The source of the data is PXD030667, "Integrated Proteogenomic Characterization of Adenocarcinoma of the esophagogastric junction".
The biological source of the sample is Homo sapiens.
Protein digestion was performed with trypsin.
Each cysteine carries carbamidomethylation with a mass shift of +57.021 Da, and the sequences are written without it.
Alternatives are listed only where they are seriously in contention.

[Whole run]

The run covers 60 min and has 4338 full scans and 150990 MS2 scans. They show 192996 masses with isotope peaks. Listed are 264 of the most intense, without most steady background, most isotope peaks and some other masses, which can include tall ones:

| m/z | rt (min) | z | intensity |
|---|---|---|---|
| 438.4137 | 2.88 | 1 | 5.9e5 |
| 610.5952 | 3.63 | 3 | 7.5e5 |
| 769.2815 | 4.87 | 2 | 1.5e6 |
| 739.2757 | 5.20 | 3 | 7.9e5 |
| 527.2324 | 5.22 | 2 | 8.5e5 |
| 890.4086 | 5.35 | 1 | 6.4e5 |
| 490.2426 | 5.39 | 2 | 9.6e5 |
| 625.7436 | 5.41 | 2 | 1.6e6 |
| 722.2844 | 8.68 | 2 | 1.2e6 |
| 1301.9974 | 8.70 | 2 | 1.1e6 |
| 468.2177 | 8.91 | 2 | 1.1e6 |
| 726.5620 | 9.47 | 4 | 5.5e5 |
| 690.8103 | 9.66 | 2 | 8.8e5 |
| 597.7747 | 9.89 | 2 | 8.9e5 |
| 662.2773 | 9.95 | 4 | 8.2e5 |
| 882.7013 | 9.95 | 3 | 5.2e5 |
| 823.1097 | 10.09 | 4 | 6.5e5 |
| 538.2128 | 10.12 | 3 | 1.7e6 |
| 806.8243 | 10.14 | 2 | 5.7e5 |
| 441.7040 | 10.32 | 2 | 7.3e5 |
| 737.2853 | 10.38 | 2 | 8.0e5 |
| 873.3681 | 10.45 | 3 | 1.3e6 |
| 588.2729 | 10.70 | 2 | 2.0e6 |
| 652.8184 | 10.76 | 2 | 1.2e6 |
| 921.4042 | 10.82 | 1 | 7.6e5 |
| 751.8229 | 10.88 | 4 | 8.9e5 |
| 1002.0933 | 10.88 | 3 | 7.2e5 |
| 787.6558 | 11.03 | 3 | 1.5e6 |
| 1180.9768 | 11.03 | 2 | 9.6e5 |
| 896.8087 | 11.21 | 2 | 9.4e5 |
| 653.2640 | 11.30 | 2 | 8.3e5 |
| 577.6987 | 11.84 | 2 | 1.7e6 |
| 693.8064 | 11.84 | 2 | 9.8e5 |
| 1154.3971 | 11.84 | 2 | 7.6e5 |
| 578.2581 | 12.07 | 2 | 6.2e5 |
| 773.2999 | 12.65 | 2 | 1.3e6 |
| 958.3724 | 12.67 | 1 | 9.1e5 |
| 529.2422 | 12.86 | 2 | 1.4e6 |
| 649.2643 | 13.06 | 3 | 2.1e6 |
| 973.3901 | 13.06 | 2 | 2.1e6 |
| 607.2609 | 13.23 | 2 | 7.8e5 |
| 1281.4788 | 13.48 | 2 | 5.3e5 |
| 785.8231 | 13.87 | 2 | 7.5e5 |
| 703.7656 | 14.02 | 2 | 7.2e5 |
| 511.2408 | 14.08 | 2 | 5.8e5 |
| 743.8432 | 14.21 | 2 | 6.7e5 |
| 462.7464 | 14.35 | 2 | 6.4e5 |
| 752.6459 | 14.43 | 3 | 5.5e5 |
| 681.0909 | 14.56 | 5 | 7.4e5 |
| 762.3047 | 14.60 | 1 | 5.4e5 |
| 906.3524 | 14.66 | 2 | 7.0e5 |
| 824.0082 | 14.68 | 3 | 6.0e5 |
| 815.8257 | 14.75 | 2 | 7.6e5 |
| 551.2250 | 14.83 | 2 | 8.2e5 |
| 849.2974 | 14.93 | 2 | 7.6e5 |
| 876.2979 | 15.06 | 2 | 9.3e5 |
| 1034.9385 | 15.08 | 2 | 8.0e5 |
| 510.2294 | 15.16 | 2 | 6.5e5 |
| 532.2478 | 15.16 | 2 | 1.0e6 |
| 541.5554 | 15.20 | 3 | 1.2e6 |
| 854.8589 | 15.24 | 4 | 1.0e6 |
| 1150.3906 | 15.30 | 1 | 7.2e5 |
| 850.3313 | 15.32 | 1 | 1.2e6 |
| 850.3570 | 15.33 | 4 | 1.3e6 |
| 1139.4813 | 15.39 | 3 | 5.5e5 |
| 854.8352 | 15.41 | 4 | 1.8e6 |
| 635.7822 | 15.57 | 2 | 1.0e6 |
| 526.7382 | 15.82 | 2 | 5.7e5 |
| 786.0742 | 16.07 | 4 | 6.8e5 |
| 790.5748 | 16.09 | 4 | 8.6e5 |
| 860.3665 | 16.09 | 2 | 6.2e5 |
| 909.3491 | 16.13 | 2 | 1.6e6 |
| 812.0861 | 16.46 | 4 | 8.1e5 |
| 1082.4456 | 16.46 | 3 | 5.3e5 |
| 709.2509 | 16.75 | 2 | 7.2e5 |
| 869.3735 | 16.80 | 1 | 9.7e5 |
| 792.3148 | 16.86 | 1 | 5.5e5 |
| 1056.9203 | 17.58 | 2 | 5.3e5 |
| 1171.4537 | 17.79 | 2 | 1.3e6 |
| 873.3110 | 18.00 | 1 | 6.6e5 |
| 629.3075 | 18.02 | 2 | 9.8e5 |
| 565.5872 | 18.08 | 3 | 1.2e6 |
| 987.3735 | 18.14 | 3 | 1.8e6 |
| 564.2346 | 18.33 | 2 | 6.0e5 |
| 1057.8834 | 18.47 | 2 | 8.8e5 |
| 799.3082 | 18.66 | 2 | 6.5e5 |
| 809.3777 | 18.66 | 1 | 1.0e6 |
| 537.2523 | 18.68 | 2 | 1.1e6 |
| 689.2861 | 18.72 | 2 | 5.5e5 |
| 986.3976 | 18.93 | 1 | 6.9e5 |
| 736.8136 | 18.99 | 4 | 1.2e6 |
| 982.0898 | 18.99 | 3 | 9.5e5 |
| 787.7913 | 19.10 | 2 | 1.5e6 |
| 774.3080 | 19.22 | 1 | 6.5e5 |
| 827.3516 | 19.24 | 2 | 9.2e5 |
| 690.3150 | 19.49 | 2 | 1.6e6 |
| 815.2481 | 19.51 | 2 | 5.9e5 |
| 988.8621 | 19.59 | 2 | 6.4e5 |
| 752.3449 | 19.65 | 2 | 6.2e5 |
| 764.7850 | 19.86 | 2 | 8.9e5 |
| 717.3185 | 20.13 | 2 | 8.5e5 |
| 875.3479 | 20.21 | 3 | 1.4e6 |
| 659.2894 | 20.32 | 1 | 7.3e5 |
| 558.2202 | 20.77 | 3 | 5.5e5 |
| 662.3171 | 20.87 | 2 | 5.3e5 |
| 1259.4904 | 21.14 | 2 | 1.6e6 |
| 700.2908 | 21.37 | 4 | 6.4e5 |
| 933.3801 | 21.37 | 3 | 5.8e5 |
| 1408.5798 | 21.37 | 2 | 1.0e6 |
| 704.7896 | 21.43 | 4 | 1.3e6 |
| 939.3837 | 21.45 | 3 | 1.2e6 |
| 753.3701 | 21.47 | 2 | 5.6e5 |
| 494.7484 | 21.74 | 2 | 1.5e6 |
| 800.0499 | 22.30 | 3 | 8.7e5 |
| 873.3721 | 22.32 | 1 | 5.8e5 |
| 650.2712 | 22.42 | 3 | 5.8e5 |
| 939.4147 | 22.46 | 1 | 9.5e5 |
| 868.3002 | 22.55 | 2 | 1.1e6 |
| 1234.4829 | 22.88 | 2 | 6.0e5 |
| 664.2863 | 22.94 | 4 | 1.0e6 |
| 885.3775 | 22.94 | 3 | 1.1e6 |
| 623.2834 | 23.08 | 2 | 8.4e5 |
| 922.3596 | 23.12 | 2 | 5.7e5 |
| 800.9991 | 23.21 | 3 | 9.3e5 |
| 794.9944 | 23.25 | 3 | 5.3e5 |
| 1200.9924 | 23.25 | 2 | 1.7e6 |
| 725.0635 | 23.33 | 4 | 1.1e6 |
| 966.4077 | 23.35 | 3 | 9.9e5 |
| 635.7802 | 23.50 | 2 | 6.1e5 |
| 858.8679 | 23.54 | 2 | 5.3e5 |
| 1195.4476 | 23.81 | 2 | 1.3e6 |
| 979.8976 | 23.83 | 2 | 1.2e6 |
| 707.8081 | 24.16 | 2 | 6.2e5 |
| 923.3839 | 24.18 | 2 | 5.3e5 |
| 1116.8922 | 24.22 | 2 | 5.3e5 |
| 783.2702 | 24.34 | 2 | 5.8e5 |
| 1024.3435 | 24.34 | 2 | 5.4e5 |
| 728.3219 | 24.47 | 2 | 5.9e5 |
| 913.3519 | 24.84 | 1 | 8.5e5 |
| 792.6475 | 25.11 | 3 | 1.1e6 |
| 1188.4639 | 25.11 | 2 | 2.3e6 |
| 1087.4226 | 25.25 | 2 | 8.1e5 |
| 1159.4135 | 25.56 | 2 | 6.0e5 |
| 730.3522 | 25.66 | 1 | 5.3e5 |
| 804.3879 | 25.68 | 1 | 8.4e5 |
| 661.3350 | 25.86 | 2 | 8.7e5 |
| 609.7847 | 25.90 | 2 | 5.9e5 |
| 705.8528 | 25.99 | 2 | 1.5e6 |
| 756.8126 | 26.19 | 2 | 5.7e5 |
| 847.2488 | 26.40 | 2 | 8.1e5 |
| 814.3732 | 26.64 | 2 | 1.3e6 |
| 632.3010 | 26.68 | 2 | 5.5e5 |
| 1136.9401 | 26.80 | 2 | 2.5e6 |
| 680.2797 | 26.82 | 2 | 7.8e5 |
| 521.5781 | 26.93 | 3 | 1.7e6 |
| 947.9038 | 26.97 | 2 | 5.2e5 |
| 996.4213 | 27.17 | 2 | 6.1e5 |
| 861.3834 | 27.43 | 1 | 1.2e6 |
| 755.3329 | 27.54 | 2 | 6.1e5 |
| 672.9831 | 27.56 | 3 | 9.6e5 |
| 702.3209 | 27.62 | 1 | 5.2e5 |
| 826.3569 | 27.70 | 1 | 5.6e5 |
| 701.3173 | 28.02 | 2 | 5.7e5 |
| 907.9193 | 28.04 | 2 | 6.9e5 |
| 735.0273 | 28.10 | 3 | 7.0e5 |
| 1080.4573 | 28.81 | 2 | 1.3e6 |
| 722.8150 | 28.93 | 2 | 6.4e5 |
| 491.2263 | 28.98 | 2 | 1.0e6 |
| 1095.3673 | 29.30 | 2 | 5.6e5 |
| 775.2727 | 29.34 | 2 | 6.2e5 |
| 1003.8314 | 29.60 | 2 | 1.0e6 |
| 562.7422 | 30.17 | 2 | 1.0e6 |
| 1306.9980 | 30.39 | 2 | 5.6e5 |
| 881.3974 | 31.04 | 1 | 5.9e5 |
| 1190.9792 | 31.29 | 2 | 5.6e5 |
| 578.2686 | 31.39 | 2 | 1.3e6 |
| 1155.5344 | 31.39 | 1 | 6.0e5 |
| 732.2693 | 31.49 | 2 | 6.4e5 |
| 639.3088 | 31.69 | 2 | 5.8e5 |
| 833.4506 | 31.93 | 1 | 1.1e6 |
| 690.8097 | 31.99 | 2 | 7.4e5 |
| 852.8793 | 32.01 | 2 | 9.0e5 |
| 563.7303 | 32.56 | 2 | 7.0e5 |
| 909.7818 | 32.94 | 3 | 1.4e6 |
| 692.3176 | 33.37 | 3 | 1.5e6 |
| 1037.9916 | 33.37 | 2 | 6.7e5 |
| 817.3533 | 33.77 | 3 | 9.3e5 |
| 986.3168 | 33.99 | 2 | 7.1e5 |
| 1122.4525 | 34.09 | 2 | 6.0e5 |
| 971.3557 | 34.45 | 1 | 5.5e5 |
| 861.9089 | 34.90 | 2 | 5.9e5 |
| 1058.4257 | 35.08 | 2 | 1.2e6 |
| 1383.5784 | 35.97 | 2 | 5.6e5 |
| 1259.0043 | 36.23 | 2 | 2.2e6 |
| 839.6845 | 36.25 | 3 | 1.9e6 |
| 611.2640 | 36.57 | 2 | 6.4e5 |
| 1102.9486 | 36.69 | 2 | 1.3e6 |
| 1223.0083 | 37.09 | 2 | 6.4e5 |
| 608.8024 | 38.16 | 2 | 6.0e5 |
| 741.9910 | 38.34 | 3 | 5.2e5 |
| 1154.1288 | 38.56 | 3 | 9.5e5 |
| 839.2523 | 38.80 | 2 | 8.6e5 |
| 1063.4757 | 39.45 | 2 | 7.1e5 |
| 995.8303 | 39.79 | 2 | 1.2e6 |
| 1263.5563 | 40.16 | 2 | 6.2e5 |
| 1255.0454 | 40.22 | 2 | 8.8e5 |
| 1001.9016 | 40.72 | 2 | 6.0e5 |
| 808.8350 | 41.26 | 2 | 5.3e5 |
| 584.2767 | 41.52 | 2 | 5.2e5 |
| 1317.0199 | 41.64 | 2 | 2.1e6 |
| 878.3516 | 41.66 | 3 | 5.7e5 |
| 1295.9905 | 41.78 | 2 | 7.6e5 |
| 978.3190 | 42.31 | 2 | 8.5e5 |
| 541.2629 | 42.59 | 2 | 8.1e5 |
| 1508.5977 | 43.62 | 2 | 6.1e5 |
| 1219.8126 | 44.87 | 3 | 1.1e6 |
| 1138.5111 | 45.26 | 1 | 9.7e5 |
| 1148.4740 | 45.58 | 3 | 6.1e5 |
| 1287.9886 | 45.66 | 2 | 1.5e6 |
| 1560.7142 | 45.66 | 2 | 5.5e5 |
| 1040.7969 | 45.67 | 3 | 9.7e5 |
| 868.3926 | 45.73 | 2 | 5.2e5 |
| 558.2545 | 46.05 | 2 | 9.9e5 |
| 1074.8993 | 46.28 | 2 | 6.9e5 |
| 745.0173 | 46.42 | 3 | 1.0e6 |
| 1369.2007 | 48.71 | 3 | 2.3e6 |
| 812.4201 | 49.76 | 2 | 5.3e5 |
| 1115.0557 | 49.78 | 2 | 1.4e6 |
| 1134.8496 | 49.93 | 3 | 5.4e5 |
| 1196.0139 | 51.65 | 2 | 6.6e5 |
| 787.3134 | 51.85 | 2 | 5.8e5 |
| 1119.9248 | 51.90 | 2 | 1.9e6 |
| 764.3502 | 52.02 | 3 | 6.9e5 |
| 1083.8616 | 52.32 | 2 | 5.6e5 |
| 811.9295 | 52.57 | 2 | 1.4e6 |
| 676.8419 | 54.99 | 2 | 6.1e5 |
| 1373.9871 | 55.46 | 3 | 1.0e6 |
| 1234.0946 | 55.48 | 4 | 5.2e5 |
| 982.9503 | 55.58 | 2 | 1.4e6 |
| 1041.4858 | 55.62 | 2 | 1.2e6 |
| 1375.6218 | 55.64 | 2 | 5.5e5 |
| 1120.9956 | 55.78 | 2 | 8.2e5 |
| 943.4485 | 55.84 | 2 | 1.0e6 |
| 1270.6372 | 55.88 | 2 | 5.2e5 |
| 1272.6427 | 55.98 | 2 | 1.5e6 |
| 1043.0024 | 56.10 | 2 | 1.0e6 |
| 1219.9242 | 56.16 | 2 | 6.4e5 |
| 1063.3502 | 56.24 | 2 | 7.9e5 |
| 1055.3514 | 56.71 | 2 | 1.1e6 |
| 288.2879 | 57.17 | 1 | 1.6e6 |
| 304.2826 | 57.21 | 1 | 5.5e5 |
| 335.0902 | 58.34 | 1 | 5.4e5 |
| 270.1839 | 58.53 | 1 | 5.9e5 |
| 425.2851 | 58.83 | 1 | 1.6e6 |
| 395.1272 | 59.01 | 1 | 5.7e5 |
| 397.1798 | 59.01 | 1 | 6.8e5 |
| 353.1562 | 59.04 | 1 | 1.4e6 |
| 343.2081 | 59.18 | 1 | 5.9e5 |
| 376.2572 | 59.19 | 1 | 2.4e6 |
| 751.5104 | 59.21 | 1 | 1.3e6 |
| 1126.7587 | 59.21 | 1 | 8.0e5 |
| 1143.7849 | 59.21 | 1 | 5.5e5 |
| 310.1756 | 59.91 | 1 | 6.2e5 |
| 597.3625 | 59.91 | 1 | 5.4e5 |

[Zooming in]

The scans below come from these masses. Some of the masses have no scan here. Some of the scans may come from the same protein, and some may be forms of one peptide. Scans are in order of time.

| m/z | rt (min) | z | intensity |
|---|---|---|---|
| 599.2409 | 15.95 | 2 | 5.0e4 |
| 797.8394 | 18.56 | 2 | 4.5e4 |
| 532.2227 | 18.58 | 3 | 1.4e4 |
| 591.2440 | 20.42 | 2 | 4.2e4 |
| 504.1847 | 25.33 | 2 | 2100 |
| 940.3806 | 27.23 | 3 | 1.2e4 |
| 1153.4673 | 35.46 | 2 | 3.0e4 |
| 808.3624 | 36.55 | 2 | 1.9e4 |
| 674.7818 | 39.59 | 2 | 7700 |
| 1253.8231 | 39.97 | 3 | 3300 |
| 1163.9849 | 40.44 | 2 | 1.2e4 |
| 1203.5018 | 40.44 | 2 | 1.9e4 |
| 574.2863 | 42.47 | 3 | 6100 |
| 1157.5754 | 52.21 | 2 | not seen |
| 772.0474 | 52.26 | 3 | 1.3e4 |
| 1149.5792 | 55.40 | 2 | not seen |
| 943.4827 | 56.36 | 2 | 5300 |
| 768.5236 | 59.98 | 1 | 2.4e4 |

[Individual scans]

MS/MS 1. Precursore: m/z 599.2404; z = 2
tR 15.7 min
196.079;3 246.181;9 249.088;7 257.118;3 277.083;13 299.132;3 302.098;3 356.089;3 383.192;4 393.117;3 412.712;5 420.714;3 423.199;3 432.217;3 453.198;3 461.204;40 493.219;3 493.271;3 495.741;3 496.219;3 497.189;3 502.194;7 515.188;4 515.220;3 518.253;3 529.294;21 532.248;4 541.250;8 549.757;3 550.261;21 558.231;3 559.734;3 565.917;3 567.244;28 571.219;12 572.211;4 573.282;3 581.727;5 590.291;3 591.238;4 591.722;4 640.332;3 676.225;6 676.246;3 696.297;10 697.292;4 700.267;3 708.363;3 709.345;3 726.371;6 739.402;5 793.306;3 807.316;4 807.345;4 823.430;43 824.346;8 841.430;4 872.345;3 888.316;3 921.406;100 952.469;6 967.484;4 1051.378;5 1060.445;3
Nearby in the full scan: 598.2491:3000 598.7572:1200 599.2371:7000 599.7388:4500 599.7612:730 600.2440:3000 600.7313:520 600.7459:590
Peak identities: y2 = 246.181 | y5 = 529.294 | y6 = 696.297 | y7 = 824.346 | y8 = 921.406 | y8²⁺ = 461.204 | b2 = 277.083 | b4 = 502.194 | b9 = 1051.378 | y7-H3PO4 = 726.371 | y7-NH3 = 807.316 | y8-H3PO4 = 823.430 | y9-H3PO4 = 952.469 | b5-H3PO4 = 571.219 | a2 = 249.088 | precursor-H3PO4²⁺ = 550.261 | precursor-CH4SO²⁺ = 567.244 | int. PGEV = 383.192 | int. PQS[+79.9663] = 393.117
Peptide: M[+15.9949]EPQS[+79.9663]PGEVK (prob. 99%)
Protein: Histone-lysine N-methyltransferase MECOM (MECOM, Q03112)

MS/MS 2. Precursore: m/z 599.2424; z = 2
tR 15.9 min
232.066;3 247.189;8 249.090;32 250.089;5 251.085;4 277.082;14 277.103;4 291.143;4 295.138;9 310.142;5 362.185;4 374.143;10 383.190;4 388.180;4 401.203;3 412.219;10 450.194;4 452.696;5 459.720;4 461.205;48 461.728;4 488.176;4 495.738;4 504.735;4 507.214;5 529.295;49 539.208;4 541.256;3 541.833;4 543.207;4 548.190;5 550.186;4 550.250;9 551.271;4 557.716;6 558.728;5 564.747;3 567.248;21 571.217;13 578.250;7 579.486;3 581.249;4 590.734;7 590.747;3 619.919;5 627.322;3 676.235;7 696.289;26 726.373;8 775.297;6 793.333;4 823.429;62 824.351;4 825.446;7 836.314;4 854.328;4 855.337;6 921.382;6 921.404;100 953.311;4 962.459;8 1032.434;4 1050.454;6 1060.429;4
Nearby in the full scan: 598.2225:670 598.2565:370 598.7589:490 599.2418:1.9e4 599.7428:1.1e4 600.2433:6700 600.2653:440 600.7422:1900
Same precursor as scan 1 and at about the same time. Shared peaks include scan 1's b2, y5, y6, y7, y8 and y8²⁺.
Peak identities: y5 = 529.295 | y6 = 696.289 | y7 = 824.351 | y8 = 921.404 | y8²⁺ = 461.205 | y9 = 1050.454 | b2 = 277.082 | b3 = 374.143 | y7-H3PO4 = 726.373 | y8-H3PO4 = 823.429 | y8-H3PO4²⁺ = 412.219 | y8-NH3²⁺ = 452.696 | y9-H2O = 1032.434 | b5-H3PO4 = 571.217 | b8-H3PO4 = 854.328 | a2 = 249.090 | precursor-H3PO4²⁺ = 550.250 | precursor-CH4SO²⁺ = 567.248 | precursor-NH3²⁺ = 590.734 | int. PGEV = 383.190 | int. PQS[+79.9663]PGE = 676.235
Peptide: M[+15.9949]EPQS[+79.9663]PGEVK (prob. 99%)
Protein: Histone-lysine N-methyltransferase MECOM (MECOM, Q03112)

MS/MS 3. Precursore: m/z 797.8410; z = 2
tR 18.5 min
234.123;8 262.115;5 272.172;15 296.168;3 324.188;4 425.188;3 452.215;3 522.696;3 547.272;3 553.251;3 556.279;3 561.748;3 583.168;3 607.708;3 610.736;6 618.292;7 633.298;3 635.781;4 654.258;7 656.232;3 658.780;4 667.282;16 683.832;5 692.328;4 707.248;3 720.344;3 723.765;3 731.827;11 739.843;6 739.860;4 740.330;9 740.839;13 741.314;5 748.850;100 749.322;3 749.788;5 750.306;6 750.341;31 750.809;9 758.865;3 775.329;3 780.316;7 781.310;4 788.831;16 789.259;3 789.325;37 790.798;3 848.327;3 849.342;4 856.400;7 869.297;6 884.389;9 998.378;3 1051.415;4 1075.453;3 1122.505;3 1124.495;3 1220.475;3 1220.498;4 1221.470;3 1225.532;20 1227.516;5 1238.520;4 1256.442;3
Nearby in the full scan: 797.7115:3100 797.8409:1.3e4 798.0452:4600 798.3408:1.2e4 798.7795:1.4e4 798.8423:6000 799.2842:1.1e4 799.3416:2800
Peak identities: y2 = 272.172 | y5 = 654.258 | y7 = 848.327 | y11 = 1220.475 | y11²⁺ = 610.736 | y12²⁺ = 667.282 | b2 = 262.115 | b6 = 633.298 | b8 = 884.389 | y5-H3PO4 = 556.279 | y11-H3PO4 = 1122.505 | y11-H3PO4²⁺ = 561.748 | y12-H3PO4²⁺ = 618.292 | y12-NH3²⁺ = 658.780 | y13-H2O²⁺ = 731.827 | b12-H3PO4 = 1225.532 | a2 = 234.123 | a8 = 856.400 | precursor-H3PO4²⁺ = 748.850 | precursor-H2O²⁺ = 788.831 | precursor-NH3²⁺ = 789.325 | y11 M+1 = 1221.470
Peptide: NFIGNSNHGSQS[+79.9663]PR (prob. 85%); else NFIGNSNHGS[+79.9663]QSPR (prob. 10%)
Protein: Histone-lysine N-methyltransferase MECOM (MECOM, Q03112)

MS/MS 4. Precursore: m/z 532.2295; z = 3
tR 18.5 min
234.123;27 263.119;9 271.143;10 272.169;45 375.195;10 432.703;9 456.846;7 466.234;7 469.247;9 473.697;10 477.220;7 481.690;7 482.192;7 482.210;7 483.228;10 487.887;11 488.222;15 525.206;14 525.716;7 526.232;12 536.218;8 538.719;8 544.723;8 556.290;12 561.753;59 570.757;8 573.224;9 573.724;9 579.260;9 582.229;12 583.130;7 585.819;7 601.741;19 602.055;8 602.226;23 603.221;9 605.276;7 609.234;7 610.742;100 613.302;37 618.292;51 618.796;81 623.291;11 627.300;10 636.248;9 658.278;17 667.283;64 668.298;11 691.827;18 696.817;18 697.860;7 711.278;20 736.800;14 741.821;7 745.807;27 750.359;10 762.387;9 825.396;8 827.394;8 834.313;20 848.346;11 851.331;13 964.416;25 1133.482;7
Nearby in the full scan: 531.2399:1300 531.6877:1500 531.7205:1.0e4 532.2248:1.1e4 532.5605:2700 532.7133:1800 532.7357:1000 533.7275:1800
The same neutral mass as scan 3, at another charge and at about the same time. Shared peaks include scan 3's y2, y7, y11²⁺ and y12²⁺.
Peak identities: y2 = 272.169 | y6 = 711.278 | y7 = 848.346 | y8²⁺ = 481.690 | y9²⁺ = 525.206 | y10²⁺ = 582.229 | y11²⁺ = 610.742 | y12²⁺ = 667.283 | b3 = 375.195 | y4-H3PO4 = 469.247 | y5-H3PO4 = 556.290 | y5-H2O = 636.248 | y6-H3PO4 = 613.302 | y7-H3PO4 = 750.359 | y8-H3PO4²⁺ = 432.703 | y10-H2O²⁺ = 573.224 | y10-NH3²⁺ = 573.724 | y11-H3PO4²⁺ = 561.753 | y11-H2O²⁺ = 601.741 | y11-NH3²⁺ = 602.226 | y12-H3PO4²⁺ = 618.292 | y12-H2O²⁺ = 658.278 | y13-H3PO4²⁺ = 691.827 | a2 = 234.123 | precursor-H2O³⁺ = 526.232 | y8²⁺ M+1 = 482.192
Peptide: NFIGNSNHGSQS[+79.9663]PR (prob. 98%)
Protein: Histone-lysine N-methyltransferase MECOM (MECOM, Q03112)

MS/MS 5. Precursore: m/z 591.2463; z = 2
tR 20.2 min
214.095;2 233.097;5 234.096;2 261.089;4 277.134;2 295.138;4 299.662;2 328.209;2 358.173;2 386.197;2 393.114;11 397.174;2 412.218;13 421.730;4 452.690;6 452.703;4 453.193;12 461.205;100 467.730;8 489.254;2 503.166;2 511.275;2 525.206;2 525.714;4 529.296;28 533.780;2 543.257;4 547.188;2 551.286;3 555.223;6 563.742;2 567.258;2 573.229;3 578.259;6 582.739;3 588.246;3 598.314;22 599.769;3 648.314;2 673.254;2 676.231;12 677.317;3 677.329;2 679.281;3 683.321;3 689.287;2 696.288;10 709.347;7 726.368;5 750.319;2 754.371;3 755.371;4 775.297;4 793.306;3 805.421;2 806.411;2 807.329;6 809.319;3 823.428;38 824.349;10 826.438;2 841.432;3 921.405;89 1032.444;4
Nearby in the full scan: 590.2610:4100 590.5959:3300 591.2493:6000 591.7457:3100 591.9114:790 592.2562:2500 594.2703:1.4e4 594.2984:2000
Compared with scan 1, the neutral mass is about 15.99 Da lighter. The peaks in common include scan 1's y5, y6, y7, y8 and y8²⁺. Moved by the same mass: that scan's b2 to 261.089.
Peak identities: y5 = 529.296 | y6 = 696.288 | y7 = 824.349 | y8 = 921.405 | y8²⁺ = 461.205 | b2 = 261.089 | y6-H3PO4 = 598.314 | y6-H3PO4²⁺ = 299.662 | y7-H3PO4 = 726.368 | y7-NH3 = 807.329 | y8-H3PO4 = 823.428 | y8-H3PO4²⁺ = 412.218 | y8-NH3²⁺ = 452.690 | b5-H3PO4 = 555.223 | a2 = 233.097 | int. PQS[+79.9663] = 393.114 | int. PQS[+79.9663]PG = 547.188 | int. PQS[+79.9663]PGE = 676.231
Peptide: MEPQS[+79.9663]PGEVK (prob. 90%)
Protein: Histone-lysine N-methyltransferase MECOM (MECOM, Q03112)

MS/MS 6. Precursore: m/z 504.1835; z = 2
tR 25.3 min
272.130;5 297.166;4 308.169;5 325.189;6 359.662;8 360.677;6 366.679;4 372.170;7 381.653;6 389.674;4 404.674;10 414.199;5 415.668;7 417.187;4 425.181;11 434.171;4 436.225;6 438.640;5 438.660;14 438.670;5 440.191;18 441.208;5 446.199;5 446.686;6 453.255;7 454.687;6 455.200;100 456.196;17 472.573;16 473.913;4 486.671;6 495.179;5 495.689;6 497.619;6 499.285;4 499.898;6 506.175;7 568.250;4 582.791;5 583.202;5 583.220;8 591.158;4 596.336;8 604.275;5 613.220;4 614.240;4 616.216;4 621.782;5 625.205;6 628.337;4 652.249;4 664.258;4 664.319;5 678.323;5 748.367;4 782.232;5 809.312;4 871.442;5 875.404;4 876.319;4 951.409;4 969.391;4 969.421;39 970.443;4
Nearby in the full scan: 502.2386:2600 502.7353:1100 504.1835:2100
Peak identities: none made
Peptide: unknown

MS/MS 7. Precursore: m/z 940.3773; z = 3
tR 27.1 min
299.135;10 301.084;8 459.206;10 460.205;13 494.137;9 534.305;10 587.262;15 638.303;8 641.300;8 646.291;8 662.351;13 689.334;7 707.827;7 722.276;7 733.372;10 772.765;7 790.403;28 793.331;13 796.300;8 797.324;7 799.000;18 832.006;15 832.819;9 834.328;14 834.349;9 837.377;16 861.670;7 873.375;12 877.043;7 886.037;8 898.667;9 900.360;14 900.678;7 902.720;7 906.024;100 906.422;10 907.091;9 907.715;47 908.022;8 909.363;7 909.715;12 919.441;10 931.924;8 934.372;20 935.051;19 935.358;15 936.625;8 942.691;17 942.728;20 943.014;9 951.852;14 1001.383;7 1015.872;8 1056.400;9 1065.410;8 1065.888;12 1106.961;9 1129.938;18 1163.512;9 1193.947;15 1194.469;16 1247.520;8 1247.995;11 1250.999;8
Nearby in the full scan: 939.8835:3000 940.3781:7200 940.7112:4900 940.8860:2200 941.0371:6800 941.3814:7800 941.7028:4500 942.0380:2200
Peak identities: y6 = 662.351 | y7 = 733.372 | y8 = 790.403 | y9 = 919.441 | y12²⁺ = 638.303 | y16²⁺ = 837.377 | y21²⁺ = 1163.512 | b3 = 494.137 | b12²⁺ = 772.765 | a2 = 299.135 | precursor-H3PO4³⁺ = 907.715 | precursor-H2O³⁺ = 934.372
Peptide: YYS[+79.9663]PCEEHPAETNQNEGAESGTIR (prob. 65%); else YY[+79.9663]SPCEEHPAETNQNEGAESGTIR (prob. 20%)
Protein: Rho guanine nucleotide exchange factor 35 (ARHGEF35, A5YM69)

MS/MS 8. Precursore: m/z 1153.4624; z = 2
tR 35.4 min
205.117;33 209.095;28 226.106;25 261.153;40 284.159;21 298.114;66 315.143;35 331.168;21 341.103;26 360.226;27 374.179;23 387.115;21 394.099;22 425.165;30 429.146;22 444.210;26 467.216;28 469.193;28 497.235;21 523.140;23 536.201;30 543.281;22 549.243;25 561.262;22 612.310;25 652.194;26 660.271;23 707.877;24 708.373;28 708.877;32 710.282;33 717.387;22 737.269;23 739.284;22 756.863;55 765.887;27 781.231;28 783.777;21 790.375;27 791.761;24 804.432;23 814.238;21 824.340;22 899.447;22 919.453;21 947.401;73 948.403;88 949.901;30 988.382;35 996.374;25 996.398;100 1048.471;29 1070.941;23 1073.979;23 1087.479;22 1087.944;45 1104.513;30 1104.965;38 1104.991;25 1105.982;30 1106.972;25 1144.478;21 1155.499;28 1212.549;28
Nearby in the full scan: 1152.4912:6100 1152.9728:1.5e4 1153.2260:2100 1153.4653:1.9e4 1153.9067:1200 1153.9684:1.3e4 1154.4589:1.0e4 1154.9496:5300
Peak identities: y2 = 261.153 | y3 = 360.226 | y7 = 717.387 | y8 = 804.432 | y9 = 919.453 | y10 = 1048.471 | y17²⁺ = 996.398 | b2 = 315.143 | y17-H3PO4²⁺ = 947.401 | b2-NH3 = 298.114 | precursor-H2O²⁺ = 1144.478 | int. PDT[+79.9663] = 394.099 | int. PDT[+79.9663]EEE = 781.231
Peptide: WQPDT[+79.9663]EEEYEDSSGNVVNK (prob. 60%); else WQPDTEEEYEDS[+79.9663]SGNVVNK (prob. 20%); else WQPDTEEEY[+79.9663]EDSSGNVVNK (prob. 5%)
Protein: Splicing factor 3A subunit 3 (SF3A3, Q12874)

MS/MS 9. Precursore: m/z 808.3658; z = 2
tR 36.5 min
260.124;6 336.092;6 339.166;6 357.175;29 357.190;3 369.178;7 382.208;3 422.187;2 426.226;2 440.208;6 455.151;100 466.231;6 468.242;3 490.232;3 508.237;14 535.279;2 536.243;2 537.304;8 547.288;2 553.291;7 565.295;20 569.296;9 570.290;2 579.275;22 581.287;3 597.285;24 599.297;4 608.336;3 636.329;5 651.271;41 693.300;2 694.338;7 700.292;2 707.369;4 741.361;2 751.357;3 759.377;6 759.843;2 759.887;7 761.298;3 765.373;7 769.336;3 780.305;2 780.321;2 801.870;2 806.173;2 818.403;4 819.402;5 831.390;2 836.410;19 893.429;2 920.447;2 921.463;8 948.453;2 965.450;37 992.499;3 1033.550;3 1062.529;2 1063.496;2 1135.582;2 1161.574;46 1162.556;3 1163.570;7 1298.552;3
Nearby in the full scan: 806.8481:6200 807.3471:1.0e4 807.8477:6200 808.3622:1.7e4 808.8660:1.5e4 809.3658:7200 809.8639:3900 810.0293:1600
Peak identities: y4 = 455.151 | y6 = 651.271 | y7 = 780.321 | b6 = 597.285 | b7 = 694.338 | b8 = 765.373 | b9 = 836.410 | b10 = 965.450 | b12 = 1161.574 | y3-H3PO4 = 260.124 | y4-H3PO4 = 357.175 | y6-H3PO4 = 553.291 | y10-H3PO4 = 921.463 | y11-H3PO4 = 992.499 | b5-H2O = 508.237 | b6-H2O = 579.275 | b9-H2O = 818.403 | precursor-H3PO4²⁺ = 759.377 | int. PAS[+79.9663] = 336.092 | int. EAAP = 369.178 | int. PAAEP = 466.231 | int. PVEAA = 468.242 | int. PVEAAP = 565.295
Peptide: EPVEAAPAAEPVPAS[+79.9663]T (prob. 85%); else EPVEAAPAAEPVPAST[+79.9663] (prob. 10%)
Protein: ATP-dependent Clp protease proteolytic subunit, mitochondrial (CLPP, Q16740)

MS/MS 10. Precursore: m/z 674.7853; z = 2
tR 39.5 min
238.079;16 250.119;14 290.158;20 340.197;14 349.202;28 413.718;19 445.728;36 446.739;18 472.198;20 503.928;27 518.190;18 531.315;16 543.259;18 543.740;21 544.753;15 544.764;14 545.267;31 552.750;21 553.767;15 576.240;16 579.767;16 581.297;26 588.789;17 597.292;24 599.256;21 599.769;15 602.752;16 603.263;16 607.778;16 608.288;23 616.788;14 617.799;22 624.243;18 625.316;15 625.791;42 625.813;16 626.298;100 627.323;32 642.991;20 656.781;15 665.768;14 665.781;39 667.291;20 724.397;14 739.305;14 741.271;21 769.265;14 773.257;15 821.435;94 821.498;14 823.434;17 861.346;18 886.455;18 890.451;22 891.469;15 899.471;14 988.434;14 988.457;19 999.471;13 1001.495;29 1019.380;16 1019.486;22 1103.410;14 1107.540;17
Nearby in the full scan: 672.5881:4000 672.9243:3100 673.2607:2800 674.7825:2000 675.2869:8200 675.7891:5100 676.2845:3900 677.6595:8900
Peak identities: y3 = 349.202 | y6 = 724.397 | y7 = 821.435 | y8 = 988.434 | y10²⁺ = 602.752 | y8-H3PO4 = 890.451 | y8-H3PO4²⁺ = 445.728 | y9-H3PO4 = 1019.486 | y10-H3PO4²⁺ = 553.767 | y11-H3PO4²⁺ = 597.292 | precursor-H3PO4²⁺ = 625.791 | precursor-H2O²⁺ = 665.781
Peptide: GSSES[+79.9663]PFDLTTK (prob. 99%)
Protein: Histone-lysine N-methyltransferase MECOM (MECOM, Q03112)

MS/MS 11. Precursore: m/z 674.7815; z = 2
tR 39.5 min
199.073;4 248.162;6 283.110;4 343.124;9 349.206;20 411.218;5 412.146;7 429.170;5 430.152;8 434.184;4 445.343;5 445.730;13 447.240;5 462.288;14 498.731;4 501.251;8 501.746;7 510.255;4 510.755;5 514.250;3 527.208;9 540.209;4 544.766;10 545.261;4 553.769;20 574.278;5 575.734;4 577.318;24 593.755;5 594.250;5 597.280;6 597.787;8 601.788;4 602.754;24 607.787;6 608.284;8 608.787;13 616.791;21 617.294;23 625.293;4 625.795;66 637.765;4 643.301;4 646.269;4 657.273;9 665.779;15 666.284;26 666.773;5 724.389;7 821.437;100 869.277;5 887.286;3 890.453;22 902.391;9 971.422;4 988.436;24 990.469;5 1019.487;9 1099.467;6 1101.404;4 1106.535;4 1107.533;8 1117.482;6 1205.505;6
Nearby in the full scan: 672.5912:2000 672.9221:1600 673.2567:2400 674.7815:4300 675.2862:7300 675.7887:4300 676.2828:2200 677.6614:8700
The same precursor as scan 10 and at about the same time. The peaks in common include that scan's y3, y6, y7, y8 and y10²⁺.
Peak identities: y2 = 248.162 | y3 = 349.206 | y4 = 462.288 | y5 = 577.318 | y6 = 724.389 | y7 = 821.437 | y7²⁺ = 411.218 | y8 = 988.436 | y9 = 1117.482 | y10²⁺ = 602.754 | y11²⁺ = 646.269 | b8 = 887.286 | b10 = 1101.404 | y8-H3PO4 = 890.453 | y8-NH3 = 971.422 | y8-H3PO4²⁺ = 445.730 | y9-H3PO4 = 1019.487 | y9-H2O = 1099.467 | y9-H3PO4²⁺ = 510.255 | y10-H3PO4 = 1106.535 | y10-H3PO4²⁺ = 553.769 | y10-H2O²⁺ = 593.755 | y10-NH3²⁺ = 594.250 | y11-H3PO4²⁺ = 597.280 | y11-NH3²⁺ = 637.765 | b4-H2O = 343.124 | b5-H3PO4 = 430.152 | b6-H3PO4 = 527.208 | b8-H2O = 869.277 | b9-H3PO4 = 902.391 | precursor-H3PO4²⁺ = 625.795 | precursor-H2O²⁺ = 665.779 | precursor-NH3²⁺ = 666.284
Peptide: GSSES[+79.9663]PFDLTTK (prob. 99%)
Protein: Histone-lysine N-methyltransferase MECOM (MECOM, Q03112)

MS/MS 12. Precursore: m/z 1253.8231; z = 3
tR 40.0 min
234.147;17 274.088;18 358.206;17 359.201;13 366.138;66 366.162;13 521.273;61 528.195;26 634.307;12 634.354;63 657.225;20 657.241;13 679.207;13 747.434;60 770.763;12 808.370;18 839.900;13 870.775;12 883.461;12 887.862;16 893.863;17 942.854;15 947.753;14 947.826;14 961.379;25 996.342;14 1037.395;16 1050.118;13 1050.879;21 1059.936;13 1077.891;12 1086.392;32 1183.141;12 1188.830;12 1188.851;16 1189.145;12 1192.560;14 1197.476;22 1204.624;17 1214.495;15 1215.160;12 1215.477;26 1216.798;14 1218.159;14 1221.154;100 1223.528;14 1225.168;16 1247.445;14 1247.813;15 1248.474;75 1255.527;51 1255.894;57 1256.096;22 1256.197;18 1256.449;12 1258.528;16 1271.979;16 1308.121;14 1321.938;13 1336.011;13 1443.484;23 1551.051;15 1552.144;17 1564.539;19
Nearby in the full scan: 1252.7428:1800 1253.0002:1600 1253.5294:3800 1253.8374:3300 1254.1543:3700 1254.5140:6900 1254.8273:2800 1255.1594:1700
Peak identities: y3 = 358.206 | y4 = 521.273 | y5 = 634.354 | y6 = 747.434 | y17²⁺ = 1086.392 | y21²⁺ = 1336.011 | b15²⁺ = 942.854 | b17²⁺ = 1050.879 | b20²⁺ = 1256.449 | y17-H3PO4²⁺ = 1037.395 | y17-NH3²⁺ = 1077.891 | b15-H3PO4²⁺ = 893.863 | b20-H2O²⁺ = 1247.445 | b21-H3PO4²⁺ = 1271.979 | precursor-H3PO4³⁺ = 1221.154 | precursor-H2O³⁺ = 1247.813
Peptide: TGEEREEEEEEQIS[+79.9663]ESES[+79.9663]EDEENEIIYNPK (prob. 35%); else T[+79.9663]GEEREEEEEEQISESES[+79.9663]EDEENEIIYNPK (prob. 25%); else TGEEREEEEEEQIS[+79.9663]ES[+79.9663]ESEDEENEIIYNPK (prob. 15%); else T[+79.9663]GEEREEEEEEQISES[+79.9663]ESEDEENEIIYNPK (prob. 10%)
Protein: Splicing factor 3A subunit 3 (SF3A3, Q12874)

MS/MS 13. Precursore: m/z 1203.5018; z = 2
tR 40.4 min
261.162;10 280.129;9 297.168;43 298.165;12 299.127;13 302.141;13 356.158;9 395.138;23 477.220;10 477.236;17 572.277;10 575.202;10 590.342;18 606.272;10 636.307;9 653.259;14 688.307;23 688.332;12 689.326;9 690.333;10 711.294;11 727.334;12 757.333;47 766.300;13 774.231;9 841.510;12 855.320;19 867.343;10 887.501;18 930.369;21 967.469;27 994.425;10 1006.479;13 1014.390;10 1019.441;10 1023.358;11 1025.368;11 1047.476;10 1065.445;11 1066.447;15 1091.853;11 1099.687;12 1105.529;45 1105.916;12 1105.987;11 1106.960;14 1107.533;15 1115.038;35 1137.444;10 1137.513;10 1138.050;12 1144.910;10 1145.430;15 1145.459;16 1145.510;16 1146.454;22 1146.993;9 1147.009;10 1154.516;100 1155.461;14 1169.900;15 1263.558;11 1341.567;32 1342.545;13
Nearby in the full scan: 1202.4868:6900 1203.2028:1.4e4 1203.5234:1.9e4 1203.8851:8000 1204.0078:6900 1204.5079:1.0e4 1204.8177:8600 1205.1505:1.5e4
Peak identities: y4 = 477.236 | y5 = 606.272 | y6 = 766.300 | y9 = 1145.430 | y11 = 1341.567 | b3 = 395.138 | b6 = 688.307 | b7 = 855.320 | b9 = 1065.445 | b3-H3PO4 = 297.168 | b6-H3PO4 = 590.342 | b7-H3PO4 = 757.333 | b9-H3PO4 = 967.469 | b10-NH3 = 1145.459 | b13-H3PO4²⁺ = 690.333 | precursor-H3PO4²⁺ = 1154.516 | b10-NH3 M+1 = 1146.454
Peptide: RAS[+79.9663]PPVS[+79.9663]PIPVSEYCESENK (prob. 90%)
Protein: Centrosomal protein kizuna (KIZ, Q2M2Z5)

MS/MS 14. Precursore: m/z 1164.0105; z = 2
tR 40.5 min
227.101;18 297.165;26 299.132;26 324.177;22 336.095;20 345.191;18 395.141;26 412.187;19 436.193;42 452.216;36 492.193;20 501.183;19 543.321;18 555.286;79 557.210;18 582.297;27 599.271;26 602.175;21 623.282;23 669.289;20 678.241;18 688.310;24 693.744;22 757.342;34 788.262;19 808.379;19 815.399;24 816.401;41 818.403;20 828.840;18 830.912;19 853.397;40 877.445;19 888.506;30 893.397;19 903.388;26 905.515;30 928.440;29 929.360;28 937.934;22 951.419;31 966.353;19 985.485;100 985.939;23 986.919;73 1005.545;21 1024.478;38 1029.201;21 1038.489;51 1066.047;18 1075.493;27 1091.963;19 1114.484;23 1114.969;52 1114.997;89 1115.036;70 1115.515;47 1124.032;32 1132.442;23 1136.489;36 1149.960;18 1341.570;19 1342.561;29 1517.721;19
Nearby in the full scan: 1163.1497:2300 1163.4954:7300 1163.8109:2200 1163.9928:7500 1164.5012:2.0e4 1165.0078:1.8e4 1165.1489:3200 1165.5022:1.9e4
Peak identities: y7 = 929.360 | y11 = 1341.570 | b3 = 395.141 | b4 = 492.193 | b6 = 688.310 | b9 = 985.485 | b3-H3PO4 = 297.165 | b7-H2O = 757.342 | b11-H2O²⁺ = 582.297
Peptide: RAS[+79.9663]PPVSPIPVSEYCESENK at M+1 (prob. 45%)
Protein: Centrosomal protein kizuna (KIZ, Q2M2Z5), if the peptide is right

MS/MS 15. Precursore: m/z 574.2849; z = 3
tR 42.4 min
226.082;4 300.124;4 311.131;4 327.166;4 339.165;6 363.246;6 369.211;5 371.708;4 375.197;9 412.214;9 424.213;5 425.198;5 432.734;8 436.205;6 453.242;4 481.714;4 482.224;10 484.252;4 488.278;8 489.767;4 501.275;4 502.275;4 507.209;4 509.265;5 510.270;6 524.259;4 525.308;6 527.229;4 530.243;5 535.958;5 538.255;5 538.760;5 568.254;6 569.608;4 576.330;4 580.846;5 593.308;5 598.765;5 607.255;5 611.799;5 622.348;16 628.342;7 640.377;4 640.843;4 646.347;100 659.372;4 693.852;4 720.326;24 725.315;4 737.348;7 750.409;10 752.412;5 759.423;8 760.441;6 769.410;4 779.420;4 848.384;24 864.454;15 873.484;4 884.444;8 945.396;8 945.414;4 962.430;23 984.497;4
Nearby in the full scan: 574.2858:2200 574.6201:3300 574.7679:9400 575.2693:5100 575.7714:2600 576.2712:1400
Peak identities: y3 = 375.197 | y4 = 488.278 | y6 = 646.347 | y7 = 759.423 | y8 = 873.484 | y9²⁺ = 501.275 | b5 = 607.255 | b6 = 720.326 | b7 = 848.384 | b8 = 962.430 | b8²⁺ = 481.714 | b9²⁺ = 538.255 | y6-H2O = 628.342 | y7-NH3²⁺ = 371.708 | y9-NH3 = 984.497 | y12-H3PO4²⁺ = 640.843 | b4-H3PO4 = 412.214 | b5-H3PO4 = 509.265 | b6-H3PO4 = 622.348 | b7-H3PO4 = 750.409 | b8-H3PO4 = 864.454 | b8-NH3 = 945.414 | b8-H3PO4²⁺ = 432.734 | int. PLQN = 453.242 | b9²⁺ M+1 = 538.760
Peptide: DKVS[+79.9663]PLQNLASINNK (prob. 99%)
Protein: Histone-lysine N-methyltransferase MECOM (MECOM, Q03112)

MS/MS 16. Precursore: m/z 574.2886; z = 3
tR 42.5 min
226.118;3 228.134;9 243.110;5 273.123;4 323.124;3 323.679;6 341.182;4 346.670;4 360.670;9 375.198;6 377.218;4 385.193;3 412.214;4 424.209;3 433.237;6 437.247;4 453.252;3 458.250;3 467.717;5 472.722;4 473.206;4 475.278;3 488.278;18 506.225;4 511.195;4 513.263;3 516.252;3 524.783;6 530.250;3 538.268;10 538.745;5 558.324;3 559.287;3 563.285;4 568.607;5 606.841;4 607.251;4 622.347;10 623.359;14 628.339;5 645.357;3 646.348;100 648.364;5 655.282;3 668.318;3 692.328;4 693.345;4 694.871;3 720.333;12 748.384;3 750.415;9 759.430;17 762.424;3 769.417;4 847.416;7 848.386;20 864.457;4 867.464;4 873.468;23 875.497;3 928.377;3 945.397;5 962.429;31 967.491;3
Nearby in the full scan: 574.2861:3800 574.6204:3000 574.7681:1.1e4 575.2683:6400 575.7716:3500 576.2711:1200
The same precursor as scan 15 and at about the same time. The peaks in common include scan 15's b7, b8, b9²⁺, y3, y4, y6, y7 and y8.
Peak identities: y3 = 375.198 | y4 = 488.278 | y6 = 646.348 | y6²⁺ = 323.679 | y7 = 759.430 | y8 = 873.468 | y8²⁺ = 437.247 | b5 = 607.251 | b6 = 720.333 | b6²⁺ = 360.670 | b7 = 848.386 | b8 = 962.429 | b9²⁺ = 538.268 | y6-H2O = 628.339 | b2-H2O = 226.118 | b4-H3PO4 = 412.214 | b6-H3PO4 = 622.347 | b7-H3PO4 = 750.415 | b8-H3PO4 = 864.457 | b8-NH3 = 945.397 | b8-H2O²⁺ = 472.722 | b8-NH3²⁺ = 473.206 | b10-H3PO4²⁺ = 524.783 | precursor-NH3³⁺ = 568.607 | int. NL = 228.134 | int. QN = 243.110
Peptide: DKVS[+79.9663]PLQNLASINNK (prob. 99%)
Protein: Histone-lysine N-methyltransferase MECOM (MECOM, Q03112)

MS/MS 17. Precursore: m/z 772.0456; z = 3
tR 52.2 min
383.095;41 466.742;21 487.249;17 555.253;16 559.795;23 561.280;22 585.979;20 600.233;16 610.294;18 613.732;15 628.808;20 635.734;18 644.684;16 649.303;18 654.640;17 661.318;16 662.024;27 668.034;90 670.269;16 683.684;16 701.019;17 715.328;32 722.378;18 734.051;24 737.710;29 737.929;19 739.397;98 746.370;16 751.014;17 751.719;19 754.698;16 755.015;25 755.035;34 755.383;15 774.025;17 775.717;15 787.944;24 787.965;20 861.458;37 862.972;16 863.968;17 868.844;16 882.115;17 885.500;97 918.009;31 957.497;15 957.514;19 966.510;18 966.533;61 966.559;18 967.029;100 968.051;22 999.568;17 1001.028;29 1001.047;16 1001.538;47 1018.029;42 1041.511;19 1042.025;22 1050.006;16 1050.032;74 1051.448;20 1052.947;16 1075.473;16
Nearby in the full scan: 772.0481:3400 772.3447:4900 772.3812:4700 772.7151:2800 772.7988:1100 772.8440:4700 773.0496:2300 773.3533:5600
Peak identities: y8 = 885.500 | y14²⁺ = 787.944 | y15²⁺ = 861.458 | y16²⁺ = 918.009 | y17²⁺ = 966.533 | y18²⁺ = 1050.032 | b3 = 383.095 | b12²⁺ = 715.328 | y18-H3PO4²⁺ = 1001.047 | y18-CH4SO²⁺ = 1018.029 | y18-NH3²⁺ = 1041.511 | precursor-H3PO4³⁺ = 739.397 | y17²⁺ M+1 = 967.029
Peptide: SQS[+79.9663]PLM[+15.9949]THPQILPATQDILK (prob. 85%)
Protein: Histone-lysine N-methyltransferase MECOM (MECOM, Q03112)

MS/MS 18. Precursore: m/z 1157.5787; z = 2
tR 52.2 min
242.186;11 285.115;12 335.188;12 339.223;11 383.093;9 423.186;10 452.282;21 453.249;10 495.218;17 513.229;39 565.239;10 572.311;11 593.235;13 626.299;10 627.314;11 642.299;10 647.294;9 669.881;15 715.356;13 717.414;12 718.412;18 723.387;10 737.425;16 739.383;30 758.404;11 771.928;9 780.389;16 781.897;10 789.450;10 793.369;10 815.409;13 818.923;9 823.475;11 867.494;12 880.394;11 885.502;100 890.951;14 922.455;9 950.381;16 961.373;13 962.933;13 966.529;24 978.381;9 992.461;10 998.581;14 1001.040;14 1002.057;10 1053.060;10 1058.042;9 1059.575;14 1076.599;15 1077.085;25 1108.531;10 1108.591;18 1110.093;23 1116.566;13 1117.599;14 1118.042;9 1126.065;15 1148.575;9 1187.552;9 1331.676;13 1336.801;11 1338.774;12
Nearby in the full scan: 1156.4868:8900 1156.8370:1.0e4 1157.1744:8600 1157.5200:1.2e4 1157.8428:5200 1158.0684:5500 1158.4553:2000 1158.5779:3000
The same neutral mass as scan 17, at another charge and at about the same time. Shared peaks include scan 17's b3, y8 and y17²⁺.
Peak identities: y6 = 717.414 | y8 = 885.502 | y9 = 998.581 | y12 = 1336.801 | y13²⁺ = 737.425 | y17²⁺ = 966.529 | b3 = 383.093 | b5 = 593.235 | b8 = 978.381 | y2-H2O = 242.186 | y8-H2O = 867.494 | y18-H3PO4²⁺ = 1001.040 | b3-H3PO4 = 285.115 | b6-H3PO4 = 642.299 | b8-H3PO4 = 880.394 | b12-H3PO4 = 1331.676 | b17-H3PO4²⁺ = 922.455 | b17-NH3²⁺ = 962.933 | a5 = 565.239 | a8 = 950.381 | precursor-H3PO4²⁺ = 1108.591 | precursor-H2O²⁺ = 1148.575 | int. PATQD = 513.229
Peptide: SQS[+79.9663]PLM[+15.9949]THPQILPATQDILK (prob. 80%); else S[+79.9663]QSPLM[+15.9949]THPQILPATQDILK (prob. 20%)
Protein: Histone-lysine N-methyltransferase MECOM (MECOM, Q03112)

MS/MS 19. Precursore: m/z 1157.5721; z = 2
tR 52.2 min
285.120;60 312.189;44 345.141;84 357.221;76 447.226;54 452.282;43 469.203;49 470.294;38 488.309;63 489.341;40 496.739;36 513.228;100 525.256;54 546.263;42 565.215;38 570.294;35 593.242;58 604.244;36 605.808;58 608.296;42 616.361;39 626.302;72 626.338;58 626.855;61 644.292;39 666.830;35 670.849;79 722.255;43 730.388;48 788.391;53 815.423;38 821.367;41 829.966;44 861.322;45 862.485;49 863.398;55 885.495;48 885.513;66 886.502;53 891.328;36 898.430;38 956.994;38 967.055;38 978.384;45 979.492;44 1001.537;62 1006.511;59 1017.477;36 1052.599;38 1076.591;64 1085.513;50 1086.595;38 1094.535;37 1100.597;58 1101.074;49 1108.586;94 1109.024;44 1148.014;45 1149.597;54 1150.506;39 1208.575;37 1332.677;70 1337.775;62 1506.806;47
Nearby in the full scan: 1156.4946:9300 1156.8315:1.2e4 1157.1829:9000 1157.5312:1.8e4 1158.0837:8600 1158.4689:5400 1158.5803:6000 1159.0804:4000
Peak identities: y4 = 488.309 | y5 = 616.361 | y8 = 885.513 | b5 = 593.242 | b8 = 978.384 | y4-H2O = 470.294 | y18-NH3²⁺ = 1001.537 | b3-H3PO4 = 285.120 | b6-H2O = 722.255 | precursor-H3PO4²⁺ = 1108.586
Peptide: S[+79.9663]QSPLM[+15.9949]THPQILPATQDILK (prob. 75%)
Protein: Histone-lysine N-methyltransferase MECOM (MECOM, Q03112), if the peptide is right

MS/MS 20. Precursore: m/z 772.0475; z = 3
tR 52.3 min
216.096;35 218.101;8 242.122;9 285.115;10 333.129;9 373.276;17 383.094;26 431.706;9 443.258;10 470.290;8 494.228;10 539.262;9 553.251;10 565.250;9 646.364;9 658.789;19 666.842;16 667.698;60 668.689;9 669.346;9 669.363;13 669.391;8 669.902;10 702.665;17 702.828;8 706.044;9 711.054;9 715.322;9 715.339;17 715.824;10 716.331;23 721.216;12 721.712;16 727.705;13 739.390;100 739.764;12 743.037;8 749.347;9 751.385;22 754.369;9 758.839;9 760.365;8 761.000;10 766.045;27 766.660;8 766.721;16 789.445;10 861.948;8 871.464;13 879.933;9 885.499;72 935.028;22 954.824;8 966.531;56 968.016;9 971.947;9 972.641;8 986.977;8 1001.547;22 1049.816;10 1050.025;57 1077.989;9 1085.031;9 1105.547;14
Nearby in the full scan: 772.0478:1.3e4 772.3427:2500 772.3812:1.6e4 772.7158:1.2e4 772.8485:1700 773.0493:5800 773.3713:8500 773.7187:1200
Same precursor as scan 17 and at about the same time. Recurring here: that scan's b3, b12²⁺, y8, y17²⁺ and y18²⁺.
Peak identities: y3 = 373.276 | y8 = 885.499 | y8²⁺ = 443.258 | y17²⁺ = 966.531 | y18²⁺ = 1050.025 | y19³⁺ = 743.037 | b2 = 216.096 | b3 = 383.094 | b11²⁺ = 658.789 | b12²⁺ = 715.339 | y4-H2O = 470.290 | y19-NH3²⁺ = 1105.547 | b3-H3PO4 = 285.115 | b10-H3PO4²⁺ = 553.251 | precursor-H3PO4³⁺ = 739.390 | precursor-H2O³⁺ = 766.045
Peptide: SQS[+79.9663]PLM[+15.9949]THPQILPATQDILK (prob. 90%)
Protein: Histone-lysine N-methyltransferase MECOM (MECOM, Q03112)

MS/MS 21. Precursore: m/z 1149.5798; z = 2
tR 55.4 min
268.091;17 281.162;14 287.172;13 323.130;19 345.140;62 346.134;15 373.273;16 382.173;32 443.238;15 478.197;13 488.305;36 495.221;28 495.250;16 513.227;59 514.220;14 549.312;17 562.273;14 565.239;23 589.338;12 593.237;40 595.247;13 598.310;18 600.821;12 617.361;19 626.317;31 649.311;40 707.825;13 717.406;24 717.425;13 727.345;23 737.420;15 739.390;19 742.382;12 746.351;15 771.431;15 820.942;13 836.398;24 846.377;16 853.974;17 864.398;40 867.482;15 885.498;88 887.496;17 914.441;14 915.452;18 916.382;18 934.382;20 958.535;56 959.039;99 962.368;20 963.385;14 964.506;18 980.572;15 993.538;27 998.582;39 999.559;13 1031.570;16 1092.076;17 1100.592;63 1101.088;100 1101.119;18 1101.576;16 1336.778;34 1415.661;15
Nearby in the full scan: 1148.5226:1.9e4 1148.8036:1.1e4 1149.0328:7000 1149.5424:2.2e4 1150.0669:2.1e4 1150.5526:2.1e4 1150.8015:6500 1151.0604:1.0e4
Relative to scan 20, the neutral mass is about 15.98 Da lighter. The peaks in common include that scan's y3 and y8. Moved by the same mass, divided by the ion's charge: that scan's y17²⁺ to 958.535.
Peak identities: y3 = 373.273 | y4 = 488.305 | y6 = 717.406 | y8 = 885.498 | y9 = 998.582 | y12 = 1336.778 | y13²⁺ = 737.420 | y17²⁺ = 958.535 | b5 = 593.237 | b8 = 962.368 | y7-NH3 = 771.431 | y8-H2O = 867.482 | y9-H2O = 980.572 | y18-NH3²⁺ = 993.538 | b4-H3PO4 = 382.173 | b5-H3PO4 = 495.250 | b7-H3PO4 = 727.345 | b8-H3PO4 = 864.398 | b14-H3PO4²⁺ = 742.382 | b17-H3PO4²⁺ = 914.441 | a5 = 565.239 | a8 = 934.382 | precursor-H3PO4²⁺ = 1100.592 | int. TQD = 345.140 | int. PATQD = 513.227 | y17²⁺ M+1 = 959.039 | precursor-H3PO4²⁺ M+1 = 1101.088
Peptide: S[+79.9663]QSPLMTHPQILPATQDILK (prob. 85%); else SQS[+79.9663]PLMTHPQILPATQDILK (prob. 10%)
Protein: Histone-lysine N-methyltransferase MECOM (MECOM, Q03112)

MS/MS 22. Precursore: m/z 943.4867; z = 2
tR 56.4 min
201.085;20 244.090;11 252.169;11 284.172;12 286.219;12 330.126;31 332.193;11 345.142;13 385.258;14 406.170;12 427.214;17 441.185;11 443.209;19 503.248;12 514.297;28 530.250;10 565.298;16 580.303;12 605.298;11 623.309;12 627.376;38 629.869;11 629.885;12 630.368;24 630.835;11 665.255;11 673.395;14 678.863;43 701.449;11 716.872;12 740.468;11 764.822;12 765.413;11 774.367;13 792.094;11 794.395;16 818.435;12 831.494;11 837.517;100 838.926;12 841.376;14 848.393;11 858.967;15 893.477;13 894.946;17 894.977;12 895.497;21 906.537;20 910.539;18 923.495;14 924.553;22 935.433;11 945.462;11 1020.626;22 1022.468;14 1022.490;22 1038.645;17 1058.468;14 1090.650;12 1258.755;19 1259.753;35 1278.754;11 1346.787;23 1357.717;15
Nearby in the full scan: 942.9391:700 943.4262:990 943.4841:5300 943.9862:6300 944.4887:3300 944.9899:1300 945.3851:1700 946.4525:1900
Peak identities: y3 = 385.258 | y4 = 514.297 | y5 = 627.376 | y6 = 740.468 | y7 = 837.517 | y12²⁺ = 678.863 | b2 = 201.085 | b3 = 330.126 | b4 = 443.209 | b5 = 530.250 | y8-H3PO4 = 906.537 | y10-H3PO4 = 1090.650 | y12-H3PO4 = 1258.755 | y12-H3PO4²⁺ = 629.885 | y13-H3PO4²⁺ = 673.395 | y16-H3PO4²⁺ = 858.967 | int. ELSP = 427.214
Peptide: AEELSPAALS[+79.9663]PLLEPIR (prob. 99%)
Protein: Rho guanine nucleotide exchange factor 35 (ARHGEF35, A5YM69)

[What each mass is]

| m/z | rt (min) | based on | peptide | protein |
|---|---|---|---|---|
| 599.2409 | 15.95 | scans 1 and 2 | M[+15.9949]EPQS[+79.9663]PGEVK | MECOM |
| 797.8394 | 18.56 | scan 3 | NFIGNSNHGSQS[+79.9663]PR (site uncertain) | MECOM |
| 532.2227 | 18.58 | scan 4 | NFIGNSNHGSQS[+79.9663]PR | MECOM |
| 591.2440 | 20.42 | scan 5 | MEPQS[+79.9663]PGEVK | MECOM |
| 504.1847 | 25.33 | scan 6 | unknown | - |
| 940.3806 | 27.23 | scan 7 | YYS[+79.9663]PCEEHPAETNQNEGAESGTIR (site uncertain) | ARHGEF35 |
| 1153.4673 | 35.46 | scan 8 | WQPDT[+79.9663]EEEYEDSSGNVVNK (site uncertain) | SF3A3 |
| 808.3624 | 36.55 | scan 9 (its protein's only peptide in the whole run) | EPVEAAPAAEPVPAS[+79.9663]T (site uncertain) | CLPP (rests on one peptide) |
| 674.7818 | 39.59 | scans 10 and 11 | GSSES[+79.9663]PFDLTTK | MECOM |
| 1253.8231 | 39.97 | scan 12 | TGEEREEEEEEQIS[+79.9663]ESES[+79.9663]EDEENEIIYNPK (site uncertain) | SF3A3 |
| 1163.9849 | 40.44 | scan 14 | RAS[+79.9663]PPVSPIPVSEYCESENK at M+1 (only a guess) | KIZ, if the peptide is right |
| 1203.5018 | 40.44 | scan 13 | RAS[+79.9663]PPVS[+79.9663]PIPVSEYCESENK | KIZ |
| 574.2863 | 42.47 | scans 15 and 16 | DKVS[+79.9663]PLQNLASINNK | MECOM |
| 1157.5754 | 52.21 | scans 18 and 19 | SQS[+79.9663]PLM[+15.9949]THPQILPATQDILK (site uncertain) | MECOM |
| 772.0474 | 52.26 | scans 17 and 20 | SQS[+79.9663]PLM[+15.9949]THPQILPATQDILK | MECOM |
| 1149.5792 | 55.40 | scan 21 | S[+79.9663]QSPLMTHPQILPATQDILK (site uncertain) | MECOM |
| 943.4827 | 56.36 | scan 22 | AEELSPAALS[+79.9663]PLLEPIR | ARHGEF35 |
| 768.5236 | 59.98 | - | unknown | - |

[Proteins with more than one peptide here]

- Scans 1, 2, 3, 4, 5, 10, 11, 15, 16, 17, 18, 20 and 21: 5 peptides of Histone-lysine N-methyltransferase MECOM (MECOM, Q03112). These scans cover residues 524-543, 621-635, 722-731, 736-747 and 1028-1041 of its 1230 residues. Scan 19 may belong here too.
- Scans 7 and 22: 2 peptides of Rho guanine nucleotide exchange factor 35 (ARHGEF35, A5YM69). These scans cover residues 182-205 and 441-457 of its 484 residues.
- Scans 8 and 12: 2 peptides of Splicing factor 3A subunit 3 (SF3A3, Q12874). These scans cover residues 352-381 and 471-489 of its 501 residues.